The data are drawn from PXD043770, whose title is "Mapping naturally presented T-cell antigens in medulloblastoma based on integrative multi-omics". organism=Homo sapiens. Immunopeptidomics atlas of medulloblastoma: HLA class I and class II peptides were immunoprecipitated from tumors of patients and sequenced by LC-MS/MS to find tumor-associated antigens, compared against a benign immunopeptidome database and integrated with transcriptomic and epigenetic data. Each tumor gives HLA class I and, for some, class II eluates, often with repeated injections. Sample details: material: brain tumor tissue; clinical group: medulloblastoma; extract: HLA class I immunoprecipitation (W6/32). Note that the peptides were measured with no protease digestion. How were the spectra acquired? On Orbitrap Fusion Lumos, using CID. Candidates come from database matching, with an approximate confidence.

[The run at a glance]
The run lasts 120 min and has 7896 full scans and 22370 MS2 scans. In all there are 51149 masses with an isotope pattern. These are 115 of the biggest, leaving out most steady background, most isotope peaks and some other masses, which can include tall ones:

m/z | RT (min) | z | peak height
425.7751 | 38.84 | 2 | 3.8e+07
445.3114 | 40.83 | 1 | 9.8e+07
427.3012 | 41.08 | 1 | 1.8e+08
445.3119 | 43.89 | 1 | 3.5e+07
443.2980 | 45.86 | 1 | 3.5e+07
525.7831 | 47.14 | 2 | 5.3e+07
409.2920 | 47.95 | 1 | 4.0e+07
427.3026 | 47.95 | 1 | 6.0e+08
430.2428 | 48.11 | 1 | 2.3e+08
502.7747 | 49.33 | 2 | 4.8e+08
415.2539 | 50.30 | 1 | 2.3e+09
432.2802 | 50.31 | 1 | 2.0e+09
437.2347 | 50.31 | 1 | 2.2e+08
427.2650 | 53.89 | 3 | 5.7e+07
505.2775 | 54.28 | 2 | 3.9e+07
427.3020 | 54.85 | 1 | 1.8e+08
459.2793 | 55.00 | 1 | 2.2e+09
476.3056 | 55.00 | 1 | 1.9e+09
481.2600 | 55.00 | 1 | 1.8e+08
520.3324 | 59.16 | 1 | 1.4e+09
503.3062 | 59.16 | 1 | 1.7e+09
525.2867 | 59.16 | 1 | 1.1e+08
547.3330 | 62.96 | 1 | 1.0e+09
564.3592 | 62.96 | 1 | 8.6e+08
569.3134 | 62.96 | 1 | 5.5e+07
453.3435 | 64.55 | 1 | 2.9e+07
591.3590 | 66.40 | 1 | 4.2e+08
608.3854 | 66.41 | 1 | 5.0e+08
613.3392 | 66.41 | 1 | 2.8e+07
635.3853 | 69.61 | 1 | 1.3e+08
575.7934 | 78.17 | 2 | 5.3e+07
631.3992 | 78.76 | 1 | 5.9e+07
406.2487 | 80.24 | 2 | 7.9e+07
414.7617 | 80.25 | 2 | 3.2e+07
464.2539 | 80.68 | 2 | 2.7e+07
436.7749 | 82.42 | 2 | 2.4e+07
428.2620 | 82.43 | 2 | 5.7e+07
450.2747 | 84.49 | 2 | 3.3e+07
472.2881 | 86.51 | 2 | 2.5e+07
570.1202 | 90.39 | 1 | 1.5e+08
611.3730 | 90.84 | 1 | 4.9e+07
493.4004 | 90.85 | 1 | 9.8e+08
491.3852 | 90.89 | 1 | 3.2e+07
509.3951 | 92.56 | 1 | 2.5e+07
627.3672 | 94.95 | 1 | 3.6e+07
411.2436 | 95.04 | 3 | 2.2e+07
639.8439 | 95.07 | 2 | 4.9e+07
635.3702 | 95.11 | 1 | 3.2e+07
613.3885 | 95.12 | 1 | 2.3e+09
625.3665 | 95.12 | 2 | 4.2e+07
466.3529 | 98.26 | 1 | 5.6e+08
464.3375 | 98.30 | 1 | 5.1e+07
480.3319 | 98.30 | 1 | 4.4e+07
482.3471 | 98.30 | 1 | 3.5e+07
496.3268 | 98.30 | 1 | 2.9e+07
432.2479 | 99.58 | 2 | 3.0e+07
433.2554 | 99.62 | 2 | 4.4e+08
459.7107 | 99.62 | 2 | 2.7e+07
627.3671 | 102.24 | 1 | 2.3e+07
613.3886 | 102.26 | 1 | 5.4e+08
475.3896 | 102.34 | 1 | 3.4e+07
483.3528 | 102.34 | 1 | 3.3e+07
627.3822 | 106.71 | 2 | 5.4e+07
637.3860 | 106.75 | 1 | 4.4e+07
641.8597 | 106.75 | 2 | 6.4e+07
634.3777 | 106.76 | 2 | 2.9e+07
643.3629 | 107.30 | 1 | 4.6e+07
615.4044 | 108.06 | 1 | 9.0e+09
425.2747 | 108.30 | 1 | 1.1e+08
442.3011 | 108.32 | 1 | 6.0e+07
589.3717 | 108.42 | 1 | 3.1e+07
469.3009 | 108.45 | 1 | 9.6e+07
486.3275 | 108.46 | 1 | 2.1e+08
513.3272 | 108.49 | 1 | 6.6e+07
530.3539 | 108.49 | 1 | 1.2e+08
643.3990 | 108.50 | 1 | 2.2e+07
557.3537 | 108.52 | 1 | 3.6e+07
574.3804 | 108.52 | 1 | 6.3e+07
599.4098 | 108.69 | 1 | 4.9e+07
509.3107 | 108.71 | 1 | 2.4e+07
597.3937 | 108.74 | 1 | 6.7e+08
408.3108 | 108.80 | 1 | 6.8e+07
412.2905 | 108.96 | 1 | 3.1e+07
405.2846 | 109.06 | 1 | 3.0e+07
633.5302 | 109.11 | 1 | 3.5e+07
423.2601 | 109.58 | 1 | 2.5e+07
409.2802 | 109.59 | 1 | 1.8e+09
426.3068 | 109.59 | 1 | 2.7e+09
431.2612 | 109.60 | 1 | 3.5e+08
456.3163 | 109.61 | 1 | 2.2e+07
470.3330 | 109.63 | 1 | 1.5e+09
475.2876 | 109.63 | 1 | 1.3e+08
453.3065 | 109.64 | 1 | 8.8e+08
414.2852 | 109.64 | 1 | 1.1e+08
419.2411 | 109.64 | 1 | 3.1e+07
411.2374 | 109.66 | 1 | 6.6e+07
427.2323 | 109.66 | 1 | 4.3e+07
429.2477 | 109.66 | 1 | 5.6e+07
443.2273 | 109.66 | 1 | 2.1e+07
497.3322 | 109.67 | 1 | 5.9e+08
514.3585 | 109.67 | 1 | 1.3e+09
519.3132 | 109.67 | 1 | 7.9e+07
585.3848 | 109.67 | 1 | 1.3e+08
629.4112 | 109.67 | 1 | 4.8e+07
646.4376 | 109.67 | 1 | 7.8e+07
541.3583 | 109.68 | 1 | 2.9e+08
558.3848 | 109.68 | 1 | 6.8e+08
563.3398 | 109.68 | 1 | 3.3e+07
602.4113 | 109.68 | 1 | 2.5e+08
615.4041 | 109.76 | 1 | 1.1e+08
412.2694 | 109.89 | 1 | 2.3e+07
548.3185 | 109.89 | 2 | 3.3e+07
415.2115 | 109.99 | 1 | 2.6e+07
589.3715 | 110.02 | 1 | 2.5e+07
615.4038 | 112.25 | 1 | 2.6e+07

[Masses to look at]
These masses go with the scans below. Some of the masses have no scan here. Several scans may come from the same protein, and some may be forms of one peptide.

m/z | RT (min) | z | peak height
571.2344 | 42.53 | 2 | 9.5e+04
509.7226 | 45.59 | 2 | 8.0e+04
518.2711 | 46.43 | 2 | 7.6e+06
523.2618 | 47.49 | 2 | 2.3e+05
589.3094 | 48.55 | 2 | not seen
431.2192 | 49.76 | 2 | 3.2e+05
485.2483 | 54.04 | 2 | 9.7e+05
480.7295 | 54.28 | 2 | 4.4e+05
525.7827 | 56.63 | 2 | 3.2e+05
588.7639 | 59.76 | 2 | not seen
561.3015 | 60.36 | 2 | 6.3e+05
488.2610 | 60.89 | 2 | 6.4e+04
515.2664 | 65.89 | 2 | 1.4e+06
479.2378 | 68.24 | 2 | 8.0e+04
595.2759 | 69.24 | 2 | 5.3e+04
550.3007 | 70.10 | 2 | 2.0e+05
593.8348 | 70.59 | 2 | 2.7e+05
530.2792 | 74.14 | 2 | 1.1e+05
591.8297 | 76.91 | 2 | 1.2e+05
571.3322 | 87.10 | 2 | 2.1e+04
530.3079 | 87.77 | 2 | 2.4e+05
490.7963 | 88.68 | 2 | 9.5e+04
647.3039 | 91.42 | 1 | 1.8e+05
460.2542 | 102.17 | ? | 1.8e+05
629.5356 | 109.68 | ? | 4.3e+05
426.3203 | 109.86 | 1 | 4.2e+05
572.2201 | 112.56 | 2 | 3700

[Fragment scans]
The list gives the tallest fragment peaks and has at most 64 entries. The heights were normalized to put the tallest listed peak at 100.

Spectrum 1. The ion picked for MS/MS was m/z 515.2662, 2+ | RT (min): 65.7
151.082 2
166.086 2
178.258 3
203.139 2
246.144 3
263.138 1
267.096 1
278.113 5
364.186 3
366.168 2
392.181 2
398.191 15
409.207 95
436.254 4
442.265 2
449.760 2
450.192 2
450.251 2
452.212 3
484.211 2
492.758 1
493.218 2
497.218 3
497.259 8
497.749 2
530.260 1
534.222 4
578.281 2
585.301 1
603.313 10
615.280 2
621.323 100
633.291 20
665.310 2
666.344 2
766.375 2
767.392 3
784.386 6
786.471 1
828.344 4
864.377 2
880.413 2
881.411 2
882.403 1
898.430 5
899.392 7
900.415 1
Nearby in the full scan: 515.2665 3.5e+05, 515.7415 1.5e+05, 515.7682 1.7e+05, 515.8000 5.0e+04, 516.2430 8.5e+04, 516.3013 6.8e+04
Interpreted peaks: 246.14 = y2 +NI, 409.21 = y3 +Y, 666.34 = y6 +SGI, 767.39 = y7 +T, 263.14 = b2 +VY, 364.19 = b3 +T, 621.32 = b6 +SGI, 784.39 = b7 +Y, 898.43 = b8 +N, 392.18 = y3-NH3, 603.31 = b6-H2O, 766.38 = b7-H2O, 880.41 = b8-H2O, 278.11 = int YN, 881.41 = b8-H2O 13C
Sequences that fit:
* VYTSGIYNI, probability 99%

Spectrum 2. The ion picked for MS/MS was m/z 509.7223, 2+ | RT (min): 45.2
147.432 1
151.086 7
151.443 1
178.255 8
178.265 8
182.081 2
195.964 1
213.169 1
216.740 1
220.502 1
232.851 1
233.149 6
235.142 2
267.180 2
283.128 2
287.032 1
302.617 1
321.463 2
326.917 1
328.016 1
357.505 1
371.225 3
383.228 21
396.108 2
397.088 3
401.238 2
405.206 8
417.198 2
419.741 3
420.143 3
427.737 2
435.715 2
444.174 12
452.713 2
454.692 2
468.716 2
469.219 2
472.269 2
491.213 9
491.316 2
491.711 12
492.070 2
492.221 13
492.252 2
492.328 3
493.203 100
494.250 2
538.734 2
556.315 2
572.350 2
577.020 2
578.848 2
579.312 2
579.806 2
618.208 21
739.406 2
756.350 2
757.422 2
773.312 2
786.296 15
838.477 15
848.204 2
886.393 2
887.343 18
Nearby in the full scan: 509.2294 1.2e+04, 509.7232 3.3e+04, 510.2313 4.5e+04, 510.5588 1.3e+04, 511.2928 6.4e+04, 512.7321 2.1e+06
Interpreted peaks: 233.15 = y2 +TL, 401.24 = y4 +PA, 618.21 = b5, 786.30 = b7 +PA, 887.34 = b8 +T, 383.23 = y4-H2O
Sequences that fit:
* M[Oxidation]PEEDPATL, probability 40%

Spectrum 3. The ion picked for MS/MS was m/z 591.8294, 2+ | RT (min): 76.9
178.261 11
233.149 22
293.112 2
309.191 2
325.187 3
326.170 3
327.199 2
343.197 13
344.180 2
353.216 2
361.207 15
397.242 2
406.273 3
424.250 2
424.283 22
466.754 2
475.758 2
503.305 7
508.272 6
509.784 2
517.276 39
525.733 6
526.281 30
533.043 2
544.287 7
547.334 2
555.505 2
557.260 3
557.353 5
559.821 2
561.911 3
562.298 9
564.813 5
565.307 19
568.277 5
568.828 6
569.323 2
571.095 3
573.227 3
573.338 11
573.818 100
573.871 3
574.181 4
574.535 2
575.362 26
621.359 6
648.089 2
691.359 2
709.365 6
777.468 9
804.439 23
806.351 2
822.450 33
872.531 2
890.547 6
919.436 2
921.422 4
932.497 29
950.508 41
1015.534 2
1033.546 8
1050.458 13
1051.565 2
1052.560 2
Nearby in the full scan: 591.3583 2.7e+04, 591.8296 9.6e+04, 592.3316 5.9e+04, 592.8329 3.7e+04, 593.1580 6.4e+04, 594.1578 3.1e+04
Interpreted peaks: 233.15 = y2 +TI, 361.21 = y3 +Q, 621.36 = y5 +FL, 777.47 = y6 +R, 890.55 = y7 +L, 293.11 = b2 +EY, 562.30 = b4 +LR, 709.37 = b5 +F, 822.45 = b6 +L, 950.51 = b7 +Q, 475.76 = b7^2+, 1051.57 = b8 +T, 526.28 = b8^2+, 343.20 = y3-H2O, 344.18 = y3-NH3, 872.53 = y7-H2O, 544.29 = b4-H2O, 691.36 = b5-H2O, 804.44 = b6-H2O, 932.50 = b7-H2O, 466.75 = b7-H2O^2+, 1033.55 = b8-H2O, 517.28 = b8-H2O^2+, 1052.56 = b8 13C
Sequences that fit:
* EYLRFLQTI, probability 99%

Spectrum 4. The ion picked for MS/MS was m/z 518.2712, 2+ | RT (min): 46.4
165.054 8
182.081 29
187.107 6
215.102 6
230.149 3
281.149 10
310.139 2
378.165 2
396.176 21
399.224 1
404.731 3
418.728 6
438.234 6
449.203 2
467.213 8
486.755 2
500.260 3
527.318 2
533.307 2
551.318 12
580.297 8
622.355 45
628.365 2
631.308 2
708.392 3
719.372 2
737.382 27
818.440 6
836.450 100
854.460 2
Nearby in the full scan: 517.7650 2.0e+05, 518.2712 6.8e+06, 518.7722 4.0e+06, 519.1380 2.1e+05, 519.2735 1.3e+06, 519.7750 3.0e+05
Interpreted peaks: 182.08 = y1 +Y, 281.15 = y2 +V, 396.18 = y3 +D, 467.21 = y4 +A, 580.30 = y5 +L, 708.39 = y6 +K, 854.46 = b8, 378.17 = y3-H2O, 449.20 = y4-H2O, 310.14 = b3-H2O, 438.23 = b4-H2O, 551.32 = b5-H2O, 622.36 = b6-H2O, 737.38 = b7-H2O, 836.45 = b8-H2O, 418.73 = b8-H2O^2+, 187.11 = int DV-CO, 215.10 = int DV, 230.15 = int TK, 399.22 = int LADV
Sequences that fit:
* EPTKLADVY, probability 99%

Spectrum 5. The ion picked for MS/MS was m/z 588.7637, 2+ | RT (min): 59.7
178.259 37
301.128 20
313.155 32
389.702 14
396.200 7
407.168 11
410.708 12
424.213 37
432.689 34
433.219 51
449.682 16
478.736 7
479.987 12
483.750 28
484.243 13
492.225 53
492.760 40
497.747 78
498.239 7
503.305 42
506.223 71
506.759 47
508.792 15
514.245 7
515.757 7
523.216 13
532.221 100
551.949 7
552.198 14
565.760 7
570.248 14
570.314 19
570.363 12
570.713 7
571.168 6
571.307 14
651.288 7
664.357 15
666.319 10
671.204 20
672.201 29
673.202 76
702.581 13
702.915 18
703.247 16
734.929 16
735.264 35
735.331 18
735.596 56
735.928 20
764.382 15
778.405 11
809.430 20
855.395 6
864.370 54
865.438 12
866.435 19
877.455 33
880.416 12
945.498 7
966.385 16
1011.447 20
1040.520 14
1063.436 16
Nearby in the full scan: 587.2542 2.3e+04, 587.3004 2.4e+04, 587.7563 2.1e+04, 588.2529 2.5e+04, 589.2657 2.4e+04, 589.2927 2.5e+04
Interpreted peaks: 313.16 = y2 +FF, 966.39 = y7, 1063.44 = y8 +P, 532.22 = y8^2+, 735.33 = b6, 864.37 = b7 +E, 432.69 = b7^2+, 1011.45 = b8 +F, 506.22 = b8^2+, 523.22 = y8-H2O^2+
Sequences that fit:
* LPEEEHEFF, probability 99%
Likely also present: HYILHNSFF, 2+, precursor 589.29. Ions: 301.13 = b2, 651.29 = y5, 664.36 = b5, 877.46 = y7, 1040.52 = y8

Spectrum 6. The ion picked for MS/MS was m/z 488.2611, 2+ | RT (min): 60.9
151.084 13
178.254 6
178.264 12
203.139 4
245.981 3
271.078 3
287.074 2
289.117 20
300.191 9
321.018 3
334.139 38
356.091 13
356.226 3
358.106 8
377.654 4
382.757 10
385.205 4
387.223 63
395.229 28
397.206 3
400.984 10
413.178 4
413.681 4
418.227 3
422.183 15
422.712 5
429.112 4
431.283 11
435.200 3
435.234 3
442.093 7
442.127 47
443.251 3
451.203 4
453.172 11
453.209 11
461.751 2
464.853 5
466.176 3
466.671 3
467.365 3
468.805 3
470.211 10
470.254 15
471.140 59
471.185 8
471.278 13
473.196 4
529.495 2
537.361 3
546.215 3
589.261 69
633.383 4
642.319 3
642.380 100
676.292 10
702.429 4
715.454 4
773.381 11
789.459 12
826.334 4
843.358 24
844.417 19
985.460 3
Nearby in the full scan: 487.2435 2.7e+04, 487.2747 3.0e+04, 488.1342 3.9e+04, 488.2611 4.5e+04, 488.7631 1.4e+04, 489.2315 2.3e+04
Interpreted peaks: 203.14 = y2 +AI, 642.38 = y6, 395.23 = y7^2+ +F, 334.14 = b3 +DAF, 546.22 = b5 +PD, 773.38 = b7 +KV, 844.42 = b8 +A, 422.71 = b8^2+, 413.18 = b4-H2O
Sequences that fit:
* DAFPDKVAI, probability 99%

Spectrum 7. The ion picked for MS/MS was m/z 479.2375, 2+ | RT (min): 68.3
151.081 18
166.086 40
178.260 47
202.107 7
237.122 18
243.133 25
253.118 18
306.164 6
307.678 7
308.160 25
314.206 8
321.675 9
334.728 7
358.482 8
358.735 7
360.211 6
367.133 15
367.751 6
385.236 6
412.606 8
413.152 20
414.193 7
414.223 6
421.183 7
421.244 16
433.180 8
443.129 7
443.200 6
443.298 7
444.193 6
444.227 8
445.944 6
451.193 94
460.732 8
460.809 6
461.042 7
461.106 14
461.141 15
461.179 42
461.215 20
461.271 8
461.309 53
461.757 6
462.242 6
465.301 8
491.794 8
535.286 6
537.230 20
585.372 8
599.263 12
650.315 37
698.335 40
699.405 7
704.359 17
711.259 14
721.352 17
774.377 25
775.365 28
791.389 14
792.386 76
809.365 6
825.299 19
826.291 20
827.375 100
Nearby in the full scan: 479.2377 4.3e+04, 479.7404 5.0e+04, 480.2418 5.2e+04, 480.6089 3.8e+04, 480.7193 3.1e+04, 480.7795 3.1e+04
Interpreted peaks: 166.09 = y1 +F, 237.12 = y2 +A, 308.16 = y3 +A, 421.24 = y4 +L, 535.29 = y5 +N, 537.23 = b5, 650.32 = b6 +L, 721.35 = b7 +A, 792.39 = b8 +A, 774.38 = b8-H2O, 775.37 = b8-NH3
Sequences that fit:
* SYTANLAAF, probability 99%

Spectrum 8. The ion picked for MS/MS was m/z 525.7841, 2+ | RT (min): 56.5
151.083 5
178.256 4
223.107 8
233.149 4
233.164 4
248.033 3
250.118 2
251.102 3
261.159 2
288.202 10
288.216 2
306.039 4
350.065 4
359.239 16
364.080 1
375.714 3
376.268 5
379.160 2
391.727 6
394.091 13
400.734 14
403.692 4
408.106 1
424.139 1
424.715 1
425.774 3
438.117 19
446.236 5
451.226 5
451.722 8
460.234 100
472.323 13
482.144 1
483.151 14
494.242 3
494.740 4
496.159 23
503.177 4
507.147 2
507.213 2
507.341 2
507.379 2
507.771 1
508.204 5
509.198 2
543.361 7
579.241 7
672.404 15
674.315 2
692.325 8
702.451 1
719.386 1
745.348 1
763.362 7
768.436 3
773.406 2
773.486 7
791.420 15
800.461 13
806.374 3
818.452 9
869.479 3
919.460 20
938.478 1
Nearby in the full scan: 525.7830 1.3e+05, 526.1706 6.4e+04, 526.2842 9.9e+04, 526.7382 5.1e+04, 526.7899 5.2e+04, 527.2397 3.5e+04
Interpreted peaks: 288.20 = y2 +RL, 359.24 = y3 +A, 472.32 = y4 +L, 543.36 = y5 +A, 672.40 = y6 +E, 800.46 = y7 +Q, 400.73 = y7^2+, 251.10 = b2 +SY, 379.16 = b3 +Q, 508.20 = b4 +E, 579.24 = b5 +A, 692.33 = b6 +L, 763.36 = b7 +A, 919.46 = b8 +R, 460.23 = b8^2+, 391.73 = y7-H2O^2+, 674.32 = b6-H2O, 745.35 = b7-H2O, 451.23 = b8-H2O^2+, 451.72 = b8-NH3^2+, 223.11 = a2
Sequences that fit:
* SYQEALARL, probability 99%
Likely also present: NYATRIVTL, 2+, precursor 525.80. Ions: 233.15 = y2, 702.45 = y6, 719.39 = b6, 773.49 = y7, 818.45 = b7

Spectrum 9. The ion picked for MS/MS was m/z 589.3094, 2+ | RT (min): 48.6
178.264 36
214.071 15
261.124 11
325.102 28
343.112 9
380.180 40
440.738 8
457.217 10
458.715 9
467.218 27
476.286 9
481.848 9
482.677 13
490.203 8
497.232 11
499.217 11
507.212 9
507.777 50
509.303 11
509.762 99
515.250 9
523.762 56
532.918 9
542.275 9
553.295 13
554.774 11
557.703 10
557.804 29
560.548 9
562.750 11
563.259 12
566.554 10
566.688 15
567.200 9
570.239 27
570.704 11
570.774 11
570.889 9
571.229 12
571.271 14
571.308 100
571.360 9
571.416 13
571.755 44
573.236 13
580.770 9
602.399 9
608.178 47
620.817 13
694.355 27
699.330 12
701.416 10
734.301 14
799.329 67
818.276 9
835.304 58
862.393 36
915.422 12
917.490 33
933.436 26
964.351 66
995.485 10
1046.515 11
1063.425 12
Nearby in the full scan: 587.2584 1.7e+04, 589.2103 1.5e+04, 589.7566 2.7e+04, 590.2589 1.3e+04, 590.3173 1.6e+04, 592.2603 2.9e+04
Interpreted peaks: 701.42 = y6, 917.49 = y8 +SE, 507.78 = y9^2+ +P, 261.12 = b2 +YP, 734.30 = b6, 862.39 = b7 +K, 933.44 = b8 +A, 467.22 = b8^2+, 1046.52 = b9 +L, 523.76 = b9^2+, 915.42 = b8-H2O, 515.25 = b9-NH3^2+, 699.33 = int PSEQEK
Sequences that fit:
* YPSEQEKALL, probability 99%

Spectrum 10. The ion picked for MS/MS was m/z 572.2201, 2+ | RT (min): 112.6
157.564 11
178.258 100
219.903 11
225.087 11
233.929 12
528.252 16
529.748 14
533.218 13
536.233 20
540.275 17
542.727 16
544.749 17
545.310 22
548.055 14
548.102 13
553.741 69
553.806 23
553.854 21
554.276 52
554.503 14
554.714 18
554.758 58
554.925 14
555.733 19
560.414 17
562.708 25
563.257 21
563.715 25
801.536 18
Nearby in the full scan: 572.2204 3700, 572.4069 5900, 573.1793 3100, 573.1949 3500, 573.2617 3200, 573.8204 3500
Interpreted peaks: nothing assigned
Sequences that fit: unidentified

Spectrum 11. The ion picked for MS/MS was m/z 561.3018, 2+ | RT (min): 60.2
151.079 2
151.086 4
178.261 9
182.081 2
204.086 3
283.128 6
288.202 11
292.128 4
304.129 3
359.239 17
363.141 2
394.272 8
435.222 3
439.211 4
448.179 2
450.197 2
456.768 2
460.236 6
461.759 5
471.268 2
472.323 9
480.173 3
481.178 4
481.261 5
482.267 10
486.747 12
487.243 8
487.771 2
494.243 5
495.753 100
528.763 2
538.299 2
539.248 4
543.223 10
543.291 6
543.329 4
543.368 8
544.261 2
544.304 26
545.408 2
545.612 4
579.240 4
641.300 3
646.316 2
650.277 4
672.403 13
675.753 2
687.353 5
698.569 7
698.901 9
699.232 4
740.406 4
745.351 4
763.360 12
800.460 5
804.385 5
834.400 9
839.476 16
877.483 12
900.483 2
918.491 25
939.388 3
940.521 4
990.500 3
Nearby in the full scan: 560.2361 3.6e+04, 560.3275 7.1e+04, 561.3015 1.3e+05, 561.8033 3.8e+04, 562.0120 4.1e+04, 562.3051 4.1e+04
Relative to scan 8, this peptide measures about 71.04 Da heavier. Recurring here: that scan's y2, y3, y4, y6 and y7. Moved by the same mass: scan 8's b3 to 450.20 (b4 here), b4 to 579.24 (b5 here), b5 to 650.28 (b6 here), b6 to 763.36 (b7 here), b7 to 834.40 (b8 here).
Interpreted peaks: 288.20 = y2 +RL, 359.24 = y3 +A, 472.32 = y4 +L, 672.40 = y6 +EA, 800.46 = y7 +Q, 482.27 = y8^2+ +Y, 450.20 = b4, 579.24 = b5 +E, 650.28 = b6 +A, 763.36 = b7 +L, 834.40 = b8 +A, 990.50 = b9 +R, 495.75 = b9^2+, 304.13 = b3-H2O, 745.35 = b7-H2O, 486.75 = b9-H2O^2+, 487.24 = b9-NH3^2+, 292.13 = int YQ
Sequences that fit:
* ASYQEALARL, probability 99%

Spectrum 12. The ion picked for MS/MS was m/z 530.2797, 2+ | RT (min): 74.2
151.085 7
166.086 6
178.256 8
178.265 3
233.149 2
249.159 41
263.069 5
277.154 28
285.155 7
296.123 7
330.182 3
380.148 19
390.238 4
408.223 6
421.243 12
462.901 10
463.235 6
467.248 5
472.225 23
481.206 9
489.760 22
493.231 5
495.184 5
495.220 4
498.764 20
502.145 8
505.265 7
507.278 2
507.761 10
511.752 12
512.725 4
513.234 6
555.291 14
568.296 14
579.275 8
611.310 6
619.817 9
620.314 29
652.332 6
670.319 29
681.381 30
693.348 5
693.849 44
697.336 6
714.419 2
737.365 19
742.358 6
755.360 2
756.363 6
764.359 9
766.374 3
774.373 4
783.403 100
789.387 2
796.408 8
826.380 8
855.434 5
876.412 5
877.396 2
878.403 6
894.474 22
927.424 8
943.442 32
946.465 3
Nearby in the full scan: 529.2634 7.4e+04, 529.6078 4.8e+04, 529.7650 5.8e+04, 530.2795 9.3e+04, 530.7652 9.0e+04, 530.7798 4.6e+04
Interpreted peaks: 166.09 = y1 +F, 408.22 = y4 +GGK, 555.29 = y5 +F, 670.32 = y6 +D, 783.40 = y7 +I, 946.47 = y8 +Y, 277.15 = b2 +LY, 390.24 = b3 +I, 505.27 = b4 +D, 652.33 = b5 +F, 766.37 = b7 +GG, 894.47 = b8 +K, 249.16 = a2
Sequences that fit:
* LYIDFGGKF, probability 99%
Likely also present: IPDEIIDM[Oxidation]V, 2+, precursor 530.76. Ions: 380.15 = y3, 493.23 = y4, 568.30 = b5, 681.38 = b6, 796.41 = b7, 943.44 = b8

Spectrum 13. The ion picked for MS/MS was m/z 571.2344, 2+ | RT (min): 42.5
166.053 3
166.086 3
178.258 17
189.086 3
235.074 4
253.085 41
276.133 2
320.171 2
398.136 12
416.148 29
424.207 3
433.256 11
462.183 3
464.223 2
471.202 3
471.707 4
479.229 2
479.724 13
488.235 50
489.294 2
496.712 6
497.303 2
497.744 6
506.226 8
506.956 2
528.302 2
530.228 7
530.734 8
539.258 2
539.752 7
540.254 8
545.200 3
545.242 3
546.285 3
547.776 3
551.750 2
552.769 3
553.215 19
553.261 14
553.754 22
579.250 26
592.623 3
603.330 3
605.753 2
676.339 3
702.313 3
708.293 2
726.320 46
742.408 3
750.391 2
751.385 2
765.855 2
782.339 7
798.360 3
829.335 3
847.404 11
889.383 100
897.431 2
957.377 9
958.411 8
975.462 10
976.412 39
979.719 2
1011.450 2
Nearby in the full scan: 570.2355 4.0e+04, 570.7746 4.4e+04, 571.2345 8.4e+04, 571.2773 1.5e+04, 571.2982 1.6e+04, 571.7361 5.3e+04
Interpreted peaks: 166.05 = y1 +M[Oxidation], 253.09 = y2 +S, 416.15 = y3 +Y, 320.17 = b2 +RY, 464.22 = b4 +GS, 579.25 = b5 +D, 726.32 = b6 +F, 889.38 = b7 +Y, 976.41 = b8 +S, 189.09 = y2-CH4SO, 235.07 = y2-H2O, 398.14 = y3-H2O, 545.20 = y4-H2O, 958.41 = b8-H2O
Sequences that fit:
* RYGSDFYSM[Oxidation], probability 99%

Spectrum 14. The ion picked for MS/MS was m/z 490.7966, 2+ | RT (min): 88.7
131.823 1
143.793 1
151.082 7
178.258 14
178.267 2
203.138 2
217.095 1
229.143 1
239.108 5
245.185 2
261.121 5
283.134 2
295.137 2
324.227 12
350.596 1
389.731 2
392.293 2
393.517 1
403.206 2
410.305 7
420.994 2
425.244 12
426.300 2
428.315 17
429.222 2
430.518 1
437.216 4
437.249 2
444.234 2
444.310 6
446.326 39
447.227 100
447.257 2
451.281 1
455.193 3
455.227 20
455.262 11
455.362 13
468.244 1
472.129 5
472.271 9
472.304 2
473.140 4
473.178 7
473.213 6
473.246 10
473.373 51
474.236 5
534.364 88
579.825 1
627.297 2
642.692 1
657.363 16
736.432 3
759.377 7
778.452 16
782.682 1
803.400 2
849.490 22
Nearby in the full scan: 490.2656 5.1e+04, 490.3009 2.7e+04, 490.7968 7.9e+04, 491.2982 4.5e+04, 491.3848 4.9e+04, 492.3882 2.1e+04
Interpreted peaks: 203.14 = y2 +AL, 447.23 = y4 +PM[Oxidation], 657.36 = y6 +PL, 324.23 = b3 +LPL, 534.36 = b5 +PL, 778.45 = b7 +PM[Oxidation], 849.49 = b8 +A
Sequences that fit:
* LPLPLPM[Oxidation]AL, probability 99%

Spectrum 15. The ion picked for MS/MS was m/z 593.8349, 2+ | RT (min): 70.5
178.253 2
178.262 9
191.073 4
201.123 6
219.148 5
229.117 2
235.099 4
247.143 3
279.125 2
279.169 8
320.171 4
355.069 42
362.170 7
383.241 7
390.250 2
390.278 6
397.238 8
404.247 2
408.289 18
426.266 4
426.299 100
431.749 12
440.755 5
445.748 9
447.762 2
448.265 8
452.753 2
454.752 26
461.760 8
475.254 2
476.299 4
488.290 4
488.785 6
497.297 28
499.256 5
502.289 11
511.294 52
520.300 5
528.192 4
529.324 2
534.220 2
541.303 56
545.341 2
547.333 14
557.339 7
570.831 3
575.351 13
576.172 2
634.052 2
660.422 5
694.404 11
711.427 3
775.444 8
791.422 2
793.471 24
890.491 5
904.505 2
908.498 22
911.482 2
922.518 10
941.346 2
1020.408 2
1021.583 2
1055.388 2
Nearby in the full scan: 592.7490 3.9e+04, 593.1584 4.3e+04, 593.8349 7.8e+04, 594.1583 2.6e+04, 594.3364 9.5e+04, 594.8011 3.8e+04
Interpreted peaks: 279.17 = y2 +LF, 320.17 = b2 +RY, 448.27 = b3 +K, 547.33 = b4 +V, 694.40 = b5 +F, 793.47 = b6 +V, 397.24 = b6^2+, 908.50 = b7 +D, 454.75 = b7^2+, 1021.58 = b8 +L, 511.29 = b8^2+, 475.25 = y4-H2O, 529.32 = b4-H2O, 890.49 = b7-H2O, 445.75 = b7-H2O^2+, 502.29 = b8-H2O^2+, 362.17 = int FVD
Sequences that fit:
* RYKVFVDLF, probability 99%

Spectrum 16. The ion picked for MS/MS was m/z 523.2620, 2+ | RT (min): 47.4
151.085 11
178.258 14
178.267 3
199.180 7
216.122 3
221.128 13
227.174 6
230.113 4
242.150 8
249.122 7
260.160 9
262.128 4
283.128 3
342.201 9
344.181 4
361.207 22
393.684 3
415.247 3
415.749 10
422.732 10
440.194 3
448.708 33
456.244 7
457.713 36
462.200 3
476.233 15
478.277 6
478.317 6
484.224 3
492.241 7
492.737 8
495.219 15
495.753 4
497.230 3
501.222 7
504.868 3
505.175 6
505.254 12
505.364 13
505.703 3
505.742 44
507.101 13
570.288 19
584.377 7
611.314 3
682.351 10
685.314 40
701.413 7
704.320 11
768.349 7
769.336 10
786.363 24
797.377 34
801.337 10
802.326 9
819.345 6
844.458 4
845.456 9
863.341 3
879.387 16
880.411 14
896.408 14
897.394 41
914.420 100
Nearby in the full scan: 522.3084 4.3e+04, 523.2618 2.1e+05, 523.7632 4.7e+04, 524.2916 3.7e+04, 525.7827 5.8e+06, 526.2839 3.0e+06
Interpreted peaks: 260.16 = y2 +QL, 361.21 = y3 +T, 476.23 = y4 +D, 704.32 = y6 +NN, 819.35 = y7 +D, 227.17 = b2 +II, 342.20 = b3 +D, 456.24 = b4 +N, 570.29 = b5 +N, 685.31 = b6 +D, 786.36 = b7 +T, 914.42 = b8 +Q, 242.15 = y2-H2O, 344.18 = y3-NH3, 801.34 = y7-H2O, 802.33 = y7-NH3, 768.35 = b7-H2O, 769.34 = b7-NH3, 896.41 = b8-H2O, 897.39 = b8-NH3, 199.18 = a2, 230.11 = int TQ
Sequences that fit:
* IIDNNDTQL, probability 99%
Likely also present: TFDASRTTF, 2+, precursor 523.25. Ions: 249.12 = b2, 611.31 = y5, 682.35 = y6, 797.38 = y7, 880.41 = b8

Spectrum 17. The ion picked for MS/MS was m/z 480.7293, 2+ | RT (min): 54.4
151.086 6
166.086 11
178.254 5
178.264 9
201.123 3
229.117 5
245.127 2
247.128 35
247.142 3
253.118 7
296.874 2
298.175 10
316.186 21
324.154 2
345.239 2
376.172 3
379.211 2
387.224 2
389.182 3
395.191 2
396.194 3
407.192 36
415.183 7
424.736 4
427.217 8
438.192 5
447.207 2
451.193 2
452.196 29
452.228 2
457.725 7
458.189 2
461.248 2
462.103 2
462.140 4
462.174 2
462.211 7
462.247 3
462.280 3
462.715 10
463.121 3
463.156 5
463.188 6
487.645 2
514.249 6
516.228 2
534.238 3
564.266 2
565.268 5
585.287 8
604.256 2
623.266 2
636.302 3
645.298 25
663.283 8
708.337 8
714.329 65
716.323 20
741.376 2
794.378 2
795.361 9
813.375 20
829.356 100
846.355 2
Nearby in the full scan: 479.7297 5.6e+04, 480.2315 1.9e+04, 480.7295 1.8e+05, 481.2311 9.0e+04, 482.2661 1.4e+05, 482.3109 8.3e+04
Interpreted peaks: 247.13 = y2 +DL, 376.17 = y3 +E, 447.21 = y4 +A, 534.24 = y5 +S, 663.28 = y6 +E, 298.18 = b3 +SPI, 427.22 = b4 +E, 514.25 = b5 +S, 585.29 = b6 +A, 714.33 = b7 +E, 829.36 = b8 +D, 229.12 = y2-H2O, 516.23 = y5-H2O
Sequences that fit:
* SPIESAEDL, probability 99%

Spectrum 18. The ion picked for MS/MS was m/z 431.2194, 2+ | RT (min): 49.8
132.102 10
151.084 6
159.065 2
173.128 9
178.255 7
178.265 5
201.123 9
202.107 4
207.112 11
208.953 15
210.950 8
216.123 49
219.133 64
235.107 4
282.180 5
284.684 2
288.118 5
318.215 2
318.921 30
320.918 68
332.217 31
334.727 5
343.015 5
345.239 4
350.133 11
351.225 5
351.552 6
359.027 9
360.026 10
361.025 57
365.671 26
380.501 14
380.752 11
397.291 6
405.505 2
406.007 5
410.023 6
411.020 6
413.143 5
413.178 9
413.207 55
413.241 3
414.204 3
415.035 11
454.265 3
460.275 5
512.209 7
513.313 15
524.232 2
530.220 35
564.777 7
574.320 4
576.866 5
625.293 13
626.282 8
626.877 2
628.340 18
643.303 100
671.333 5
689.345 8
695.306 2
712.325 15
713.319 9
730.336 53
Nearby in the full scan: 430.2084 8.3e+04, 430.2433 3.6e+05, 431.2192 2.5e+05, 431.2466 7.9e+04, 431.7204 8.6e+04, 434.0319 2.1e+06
Interpreted peaks: 132.10 = y1 +L, 219.13 = y2 +S, 332.22 = y3 +I, 460.28 = y4 +Q, 574.32 = y6 +GG, 689.35 = y7 +D, 288.12 = b3 +TAD, 530.22 = b6 +GGQ, 643.30 = b7 +I, 730.34 = b8 +S, 201.12 = y2-H2O, 671.33 = y7-H2O, 512.21 = b6-H2O, 625.29 = b7-H2O, 626.28 = b7-NH3, 712.33 = b8-H2O
Sequences that fit:
* TADGGQISL, probability 99%

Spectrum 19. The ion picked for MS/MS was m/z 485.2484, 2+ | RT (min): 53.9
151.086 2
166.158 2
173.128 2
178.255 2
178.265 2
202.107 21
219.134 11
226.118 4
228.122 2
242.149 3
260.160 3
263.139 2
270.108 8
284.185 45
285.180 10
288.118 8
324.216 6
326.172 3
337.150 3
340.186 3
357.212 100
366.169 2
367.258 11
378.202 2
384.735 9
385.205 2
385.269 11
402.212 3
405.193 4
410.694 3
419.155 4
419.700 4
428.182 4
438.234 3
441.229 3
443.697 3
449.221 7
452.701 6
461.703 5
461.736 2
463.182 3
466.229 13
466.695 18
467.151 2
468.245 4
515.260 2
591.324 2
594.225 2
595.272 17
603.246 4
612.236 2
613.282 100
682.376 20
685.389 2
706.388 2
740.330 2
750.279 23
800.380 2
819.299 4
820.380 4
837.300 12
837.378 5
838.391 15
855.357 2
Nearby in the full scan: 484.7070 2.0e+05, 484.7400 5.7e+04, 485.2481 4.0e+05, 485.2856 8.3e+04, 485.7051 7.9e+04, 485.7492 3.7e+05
Interpreted peaks: 260.16 = y2 +QL, 357.21 = y3 +P, 682.38 = y6 +PVE, 288.12 = b3 +EAS, 613.28 = b6 +PVE, 838.39 = b8 +PQ, 242.15 = y2-H2O, 340.19 = y3-NH3, 468.25 = y4-H2O, 270.11 = b3-H2O, 466.23 = b5-H2O, 595.27 = b6-H2O, 820.38 = b8-H2O, 226.12 = int PQ, 326.17 = int PVE
Sequences that fit:
* EASPVEPQL, probability 99%

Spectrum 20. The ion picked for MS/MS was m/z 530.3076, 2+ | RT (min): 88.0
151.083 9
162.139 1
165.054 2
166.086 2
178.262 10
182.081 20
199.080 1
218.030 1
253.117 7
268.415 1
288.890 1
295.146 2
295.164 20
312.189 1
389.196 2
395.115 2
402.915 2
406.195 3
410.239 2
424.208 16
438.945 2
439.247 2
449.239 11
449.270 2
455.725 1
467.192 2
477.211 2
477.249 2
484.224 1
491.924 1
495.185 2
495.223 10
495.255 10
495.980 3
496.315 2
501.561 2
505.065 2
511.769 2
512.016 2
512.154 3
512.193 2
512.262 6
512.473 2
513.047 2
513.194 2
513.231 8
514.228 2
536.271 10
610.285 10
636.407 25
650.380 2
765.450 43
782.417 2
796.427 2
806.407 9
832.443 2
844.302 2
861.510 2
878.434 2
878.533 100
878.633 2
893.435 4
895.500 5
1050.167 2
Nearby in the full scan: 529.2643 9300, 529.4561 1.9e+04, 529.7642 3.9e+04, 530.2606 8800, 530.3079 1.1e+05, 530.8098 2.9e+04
Interpreted peaks: 182.08 = y1 +Y, 295.16 = y2 +L, 424.21 = y3 +E, 650.38 = y5 +LL, 410.24 = b4, 636.41 = b6 +LL, 765.45 = b7 +E, 878.53 = b8 +L, 406.20 = y3-H2O, 832.44 = y7-NH3, 861.51 = b8-NH3
Sequences that fit:
* LPAQLLELY, probability 99%

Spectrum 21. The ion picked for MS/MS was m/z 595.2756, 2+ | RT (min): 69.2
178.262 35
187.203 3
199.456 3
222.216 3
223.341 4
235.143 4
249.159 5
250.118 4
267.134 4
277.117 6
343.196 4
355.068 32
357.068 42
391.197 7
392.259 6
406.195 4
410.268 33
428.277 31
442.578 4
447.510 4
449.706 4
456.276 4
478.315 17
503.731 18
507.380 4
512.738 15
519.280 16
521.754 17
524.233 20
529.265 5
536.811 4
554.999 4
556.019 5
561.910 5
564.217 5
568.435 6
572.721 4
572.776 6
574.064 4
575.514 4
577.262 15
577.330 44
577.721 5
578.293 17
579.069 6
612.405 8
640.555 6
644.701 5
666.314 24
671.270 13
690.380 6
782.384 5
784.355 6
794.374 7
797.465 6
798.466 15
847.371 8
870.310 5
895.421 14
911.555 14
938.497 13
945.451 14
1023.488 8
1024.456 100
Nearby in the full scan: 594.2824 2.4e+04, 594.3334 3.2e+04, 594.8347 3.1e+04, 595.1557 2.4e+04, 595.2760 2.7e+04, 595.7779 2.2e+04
Interpreted peaks: 524.23 = y4, 671.27 = y5 +M[Oxidation], 784.36 = y6 +L, 406.20 = b3 +IYE, 519.28 = b4 +L, 666.31 = b5 +M[Oxidation], 794.37 = b6 +Q, 895.42 = b7 +T, 1024.46 = b8 +E, 277.12 = y2-H2O, 249.16 = a2
Sequences that fit:
* IYELM[Oxidation]QTEF, probability 99%

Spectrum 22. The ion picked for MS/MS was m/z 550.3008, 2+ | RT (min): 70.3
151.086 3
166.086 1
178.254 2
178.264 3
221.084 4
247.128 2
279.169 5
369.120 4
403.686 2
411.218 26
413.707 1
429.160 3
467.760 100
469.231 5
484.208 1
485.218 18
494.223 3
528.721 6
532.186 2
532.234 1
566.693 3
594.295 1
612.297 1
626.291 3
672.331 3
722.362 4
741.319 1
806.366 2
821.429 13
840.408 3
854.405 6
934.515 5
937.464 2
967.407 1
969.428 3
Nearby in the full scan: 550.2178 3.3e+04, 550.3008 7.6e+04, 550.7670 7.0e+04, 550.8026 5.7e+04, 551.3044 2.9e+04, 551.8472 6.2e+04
Interpreted peaks: 166.09 = y1 +F, 279.17 = y2 +L, 594.30 = b5, 722.36 = b6 +Q, 821.43 = b7 +V, 411.22 = b7^2+, 934.52 = b8 +L, 467.76 = b8^2+
Sequences that fit:
* HYPPVQVLF, probability 99%

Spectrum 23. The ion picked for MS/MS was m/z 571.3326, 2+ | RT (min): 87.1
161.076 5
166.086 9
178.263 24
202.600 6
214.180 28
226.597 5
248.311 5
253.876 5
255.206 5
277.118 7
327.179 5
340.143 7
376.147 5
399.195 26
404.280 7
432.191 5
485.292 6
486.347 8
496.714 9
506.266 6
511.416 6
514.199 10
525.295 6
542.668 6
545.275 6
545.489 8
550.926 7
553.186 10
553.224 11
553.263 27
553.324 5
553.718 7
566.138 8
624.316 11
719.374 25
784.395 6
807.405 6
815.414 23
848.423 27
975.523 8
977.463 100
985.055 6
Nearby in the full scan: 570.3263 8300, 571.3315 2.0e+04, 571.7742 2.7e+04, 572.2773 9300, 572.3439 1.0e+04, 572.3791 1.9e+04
Interpreted peaks: nothing assigned
Sequences that fit: not identified

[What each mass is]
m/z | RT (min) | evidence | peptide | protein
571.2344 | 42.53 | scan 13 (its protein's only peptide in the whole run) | RYGSDFYSM[Oxidation] | AMZ2 (rests on one peptide)
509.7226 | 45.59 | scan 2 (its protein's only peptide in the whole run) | M[Oxidation]PEEDPATL (only a guess) | HIDE1, if the peptide is right (rests on one peptide)
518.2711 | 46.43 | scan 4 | EPTKLADVY | GFAP
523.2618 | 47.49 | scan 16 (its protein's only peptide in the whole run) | IIDNNDTQL | CMIP (rests on one peptide)
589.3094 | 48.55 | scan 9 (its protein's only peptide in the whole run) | YPSEQEKALL | TGIF1 (rests on one peptide)
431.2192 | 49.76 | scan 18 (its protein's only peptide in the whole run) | TADGGQISL | ABHD3 (rests on one peptide)
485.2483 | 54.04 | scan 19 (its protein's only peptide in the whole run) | EASPVEPQL | PRRC2A (rests on one peptide)
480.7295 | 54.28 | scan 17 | SPIESAEDL | GRIA4 (or a close relative)
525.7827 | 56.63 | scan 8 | SYQEALARL | GFAP
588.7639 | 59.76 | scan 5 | LPEEEHEFF | CNOT8
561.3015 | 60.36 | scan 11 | ASYQEALARL | GFAP
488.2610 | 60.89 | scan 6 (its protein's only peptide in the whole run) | DAFPDKVAI | PYGM (rests on one peptide)
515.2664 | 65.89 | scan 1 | VYTSGIYNI | TNS1
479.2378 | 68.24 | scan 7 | SYTANLAAF | GRIA4 (or a close relative)
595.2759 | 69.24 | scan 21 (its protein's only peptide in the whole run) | IYELM[Oxidation]QTEF | AKAP13 (rests on one peptide)
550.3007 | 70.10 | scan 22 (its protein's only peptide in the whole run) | HYPPVQVLF | MSH6 (rests on one peptide)
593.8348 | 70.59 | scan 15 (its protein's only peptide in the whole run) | RYKVFVDLF | TDO2 (rests on one peptide)
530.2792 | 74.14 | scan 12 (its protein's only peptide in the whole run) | LYIDFGGKF | MRPS28 (rests on one peptide)
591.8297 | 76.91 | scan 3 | EYLRFLQTI | ITPR2
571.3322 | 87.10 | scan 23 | unknown | -
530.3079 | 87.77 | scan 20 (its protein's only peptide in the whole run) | LPAQLLELY | RFTN1 (rests on one peptide)
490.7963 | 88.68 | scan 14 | LPLPLPM[Oxidation]AL | AMOTL1
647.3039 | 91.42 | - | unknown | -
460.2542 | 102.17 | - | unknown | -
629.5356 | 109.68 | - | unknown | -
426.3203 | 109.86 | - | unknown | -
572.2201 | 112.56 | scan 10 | unknown | -

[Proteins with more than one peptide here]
- Scans 4, 8 and 11: 3 peptides of Glial fibrillary acidic protein (GFAP, P14136). These scans cover residues 108-116 and 322-331 of its 432 residues.
- Scans 7 and 17: 2 peptides of Glutamate receptor 4 (GRIA4, P48058). These scans cover residues 637-645 and 653-661 of its 902 residues. Each could also come from a close relative.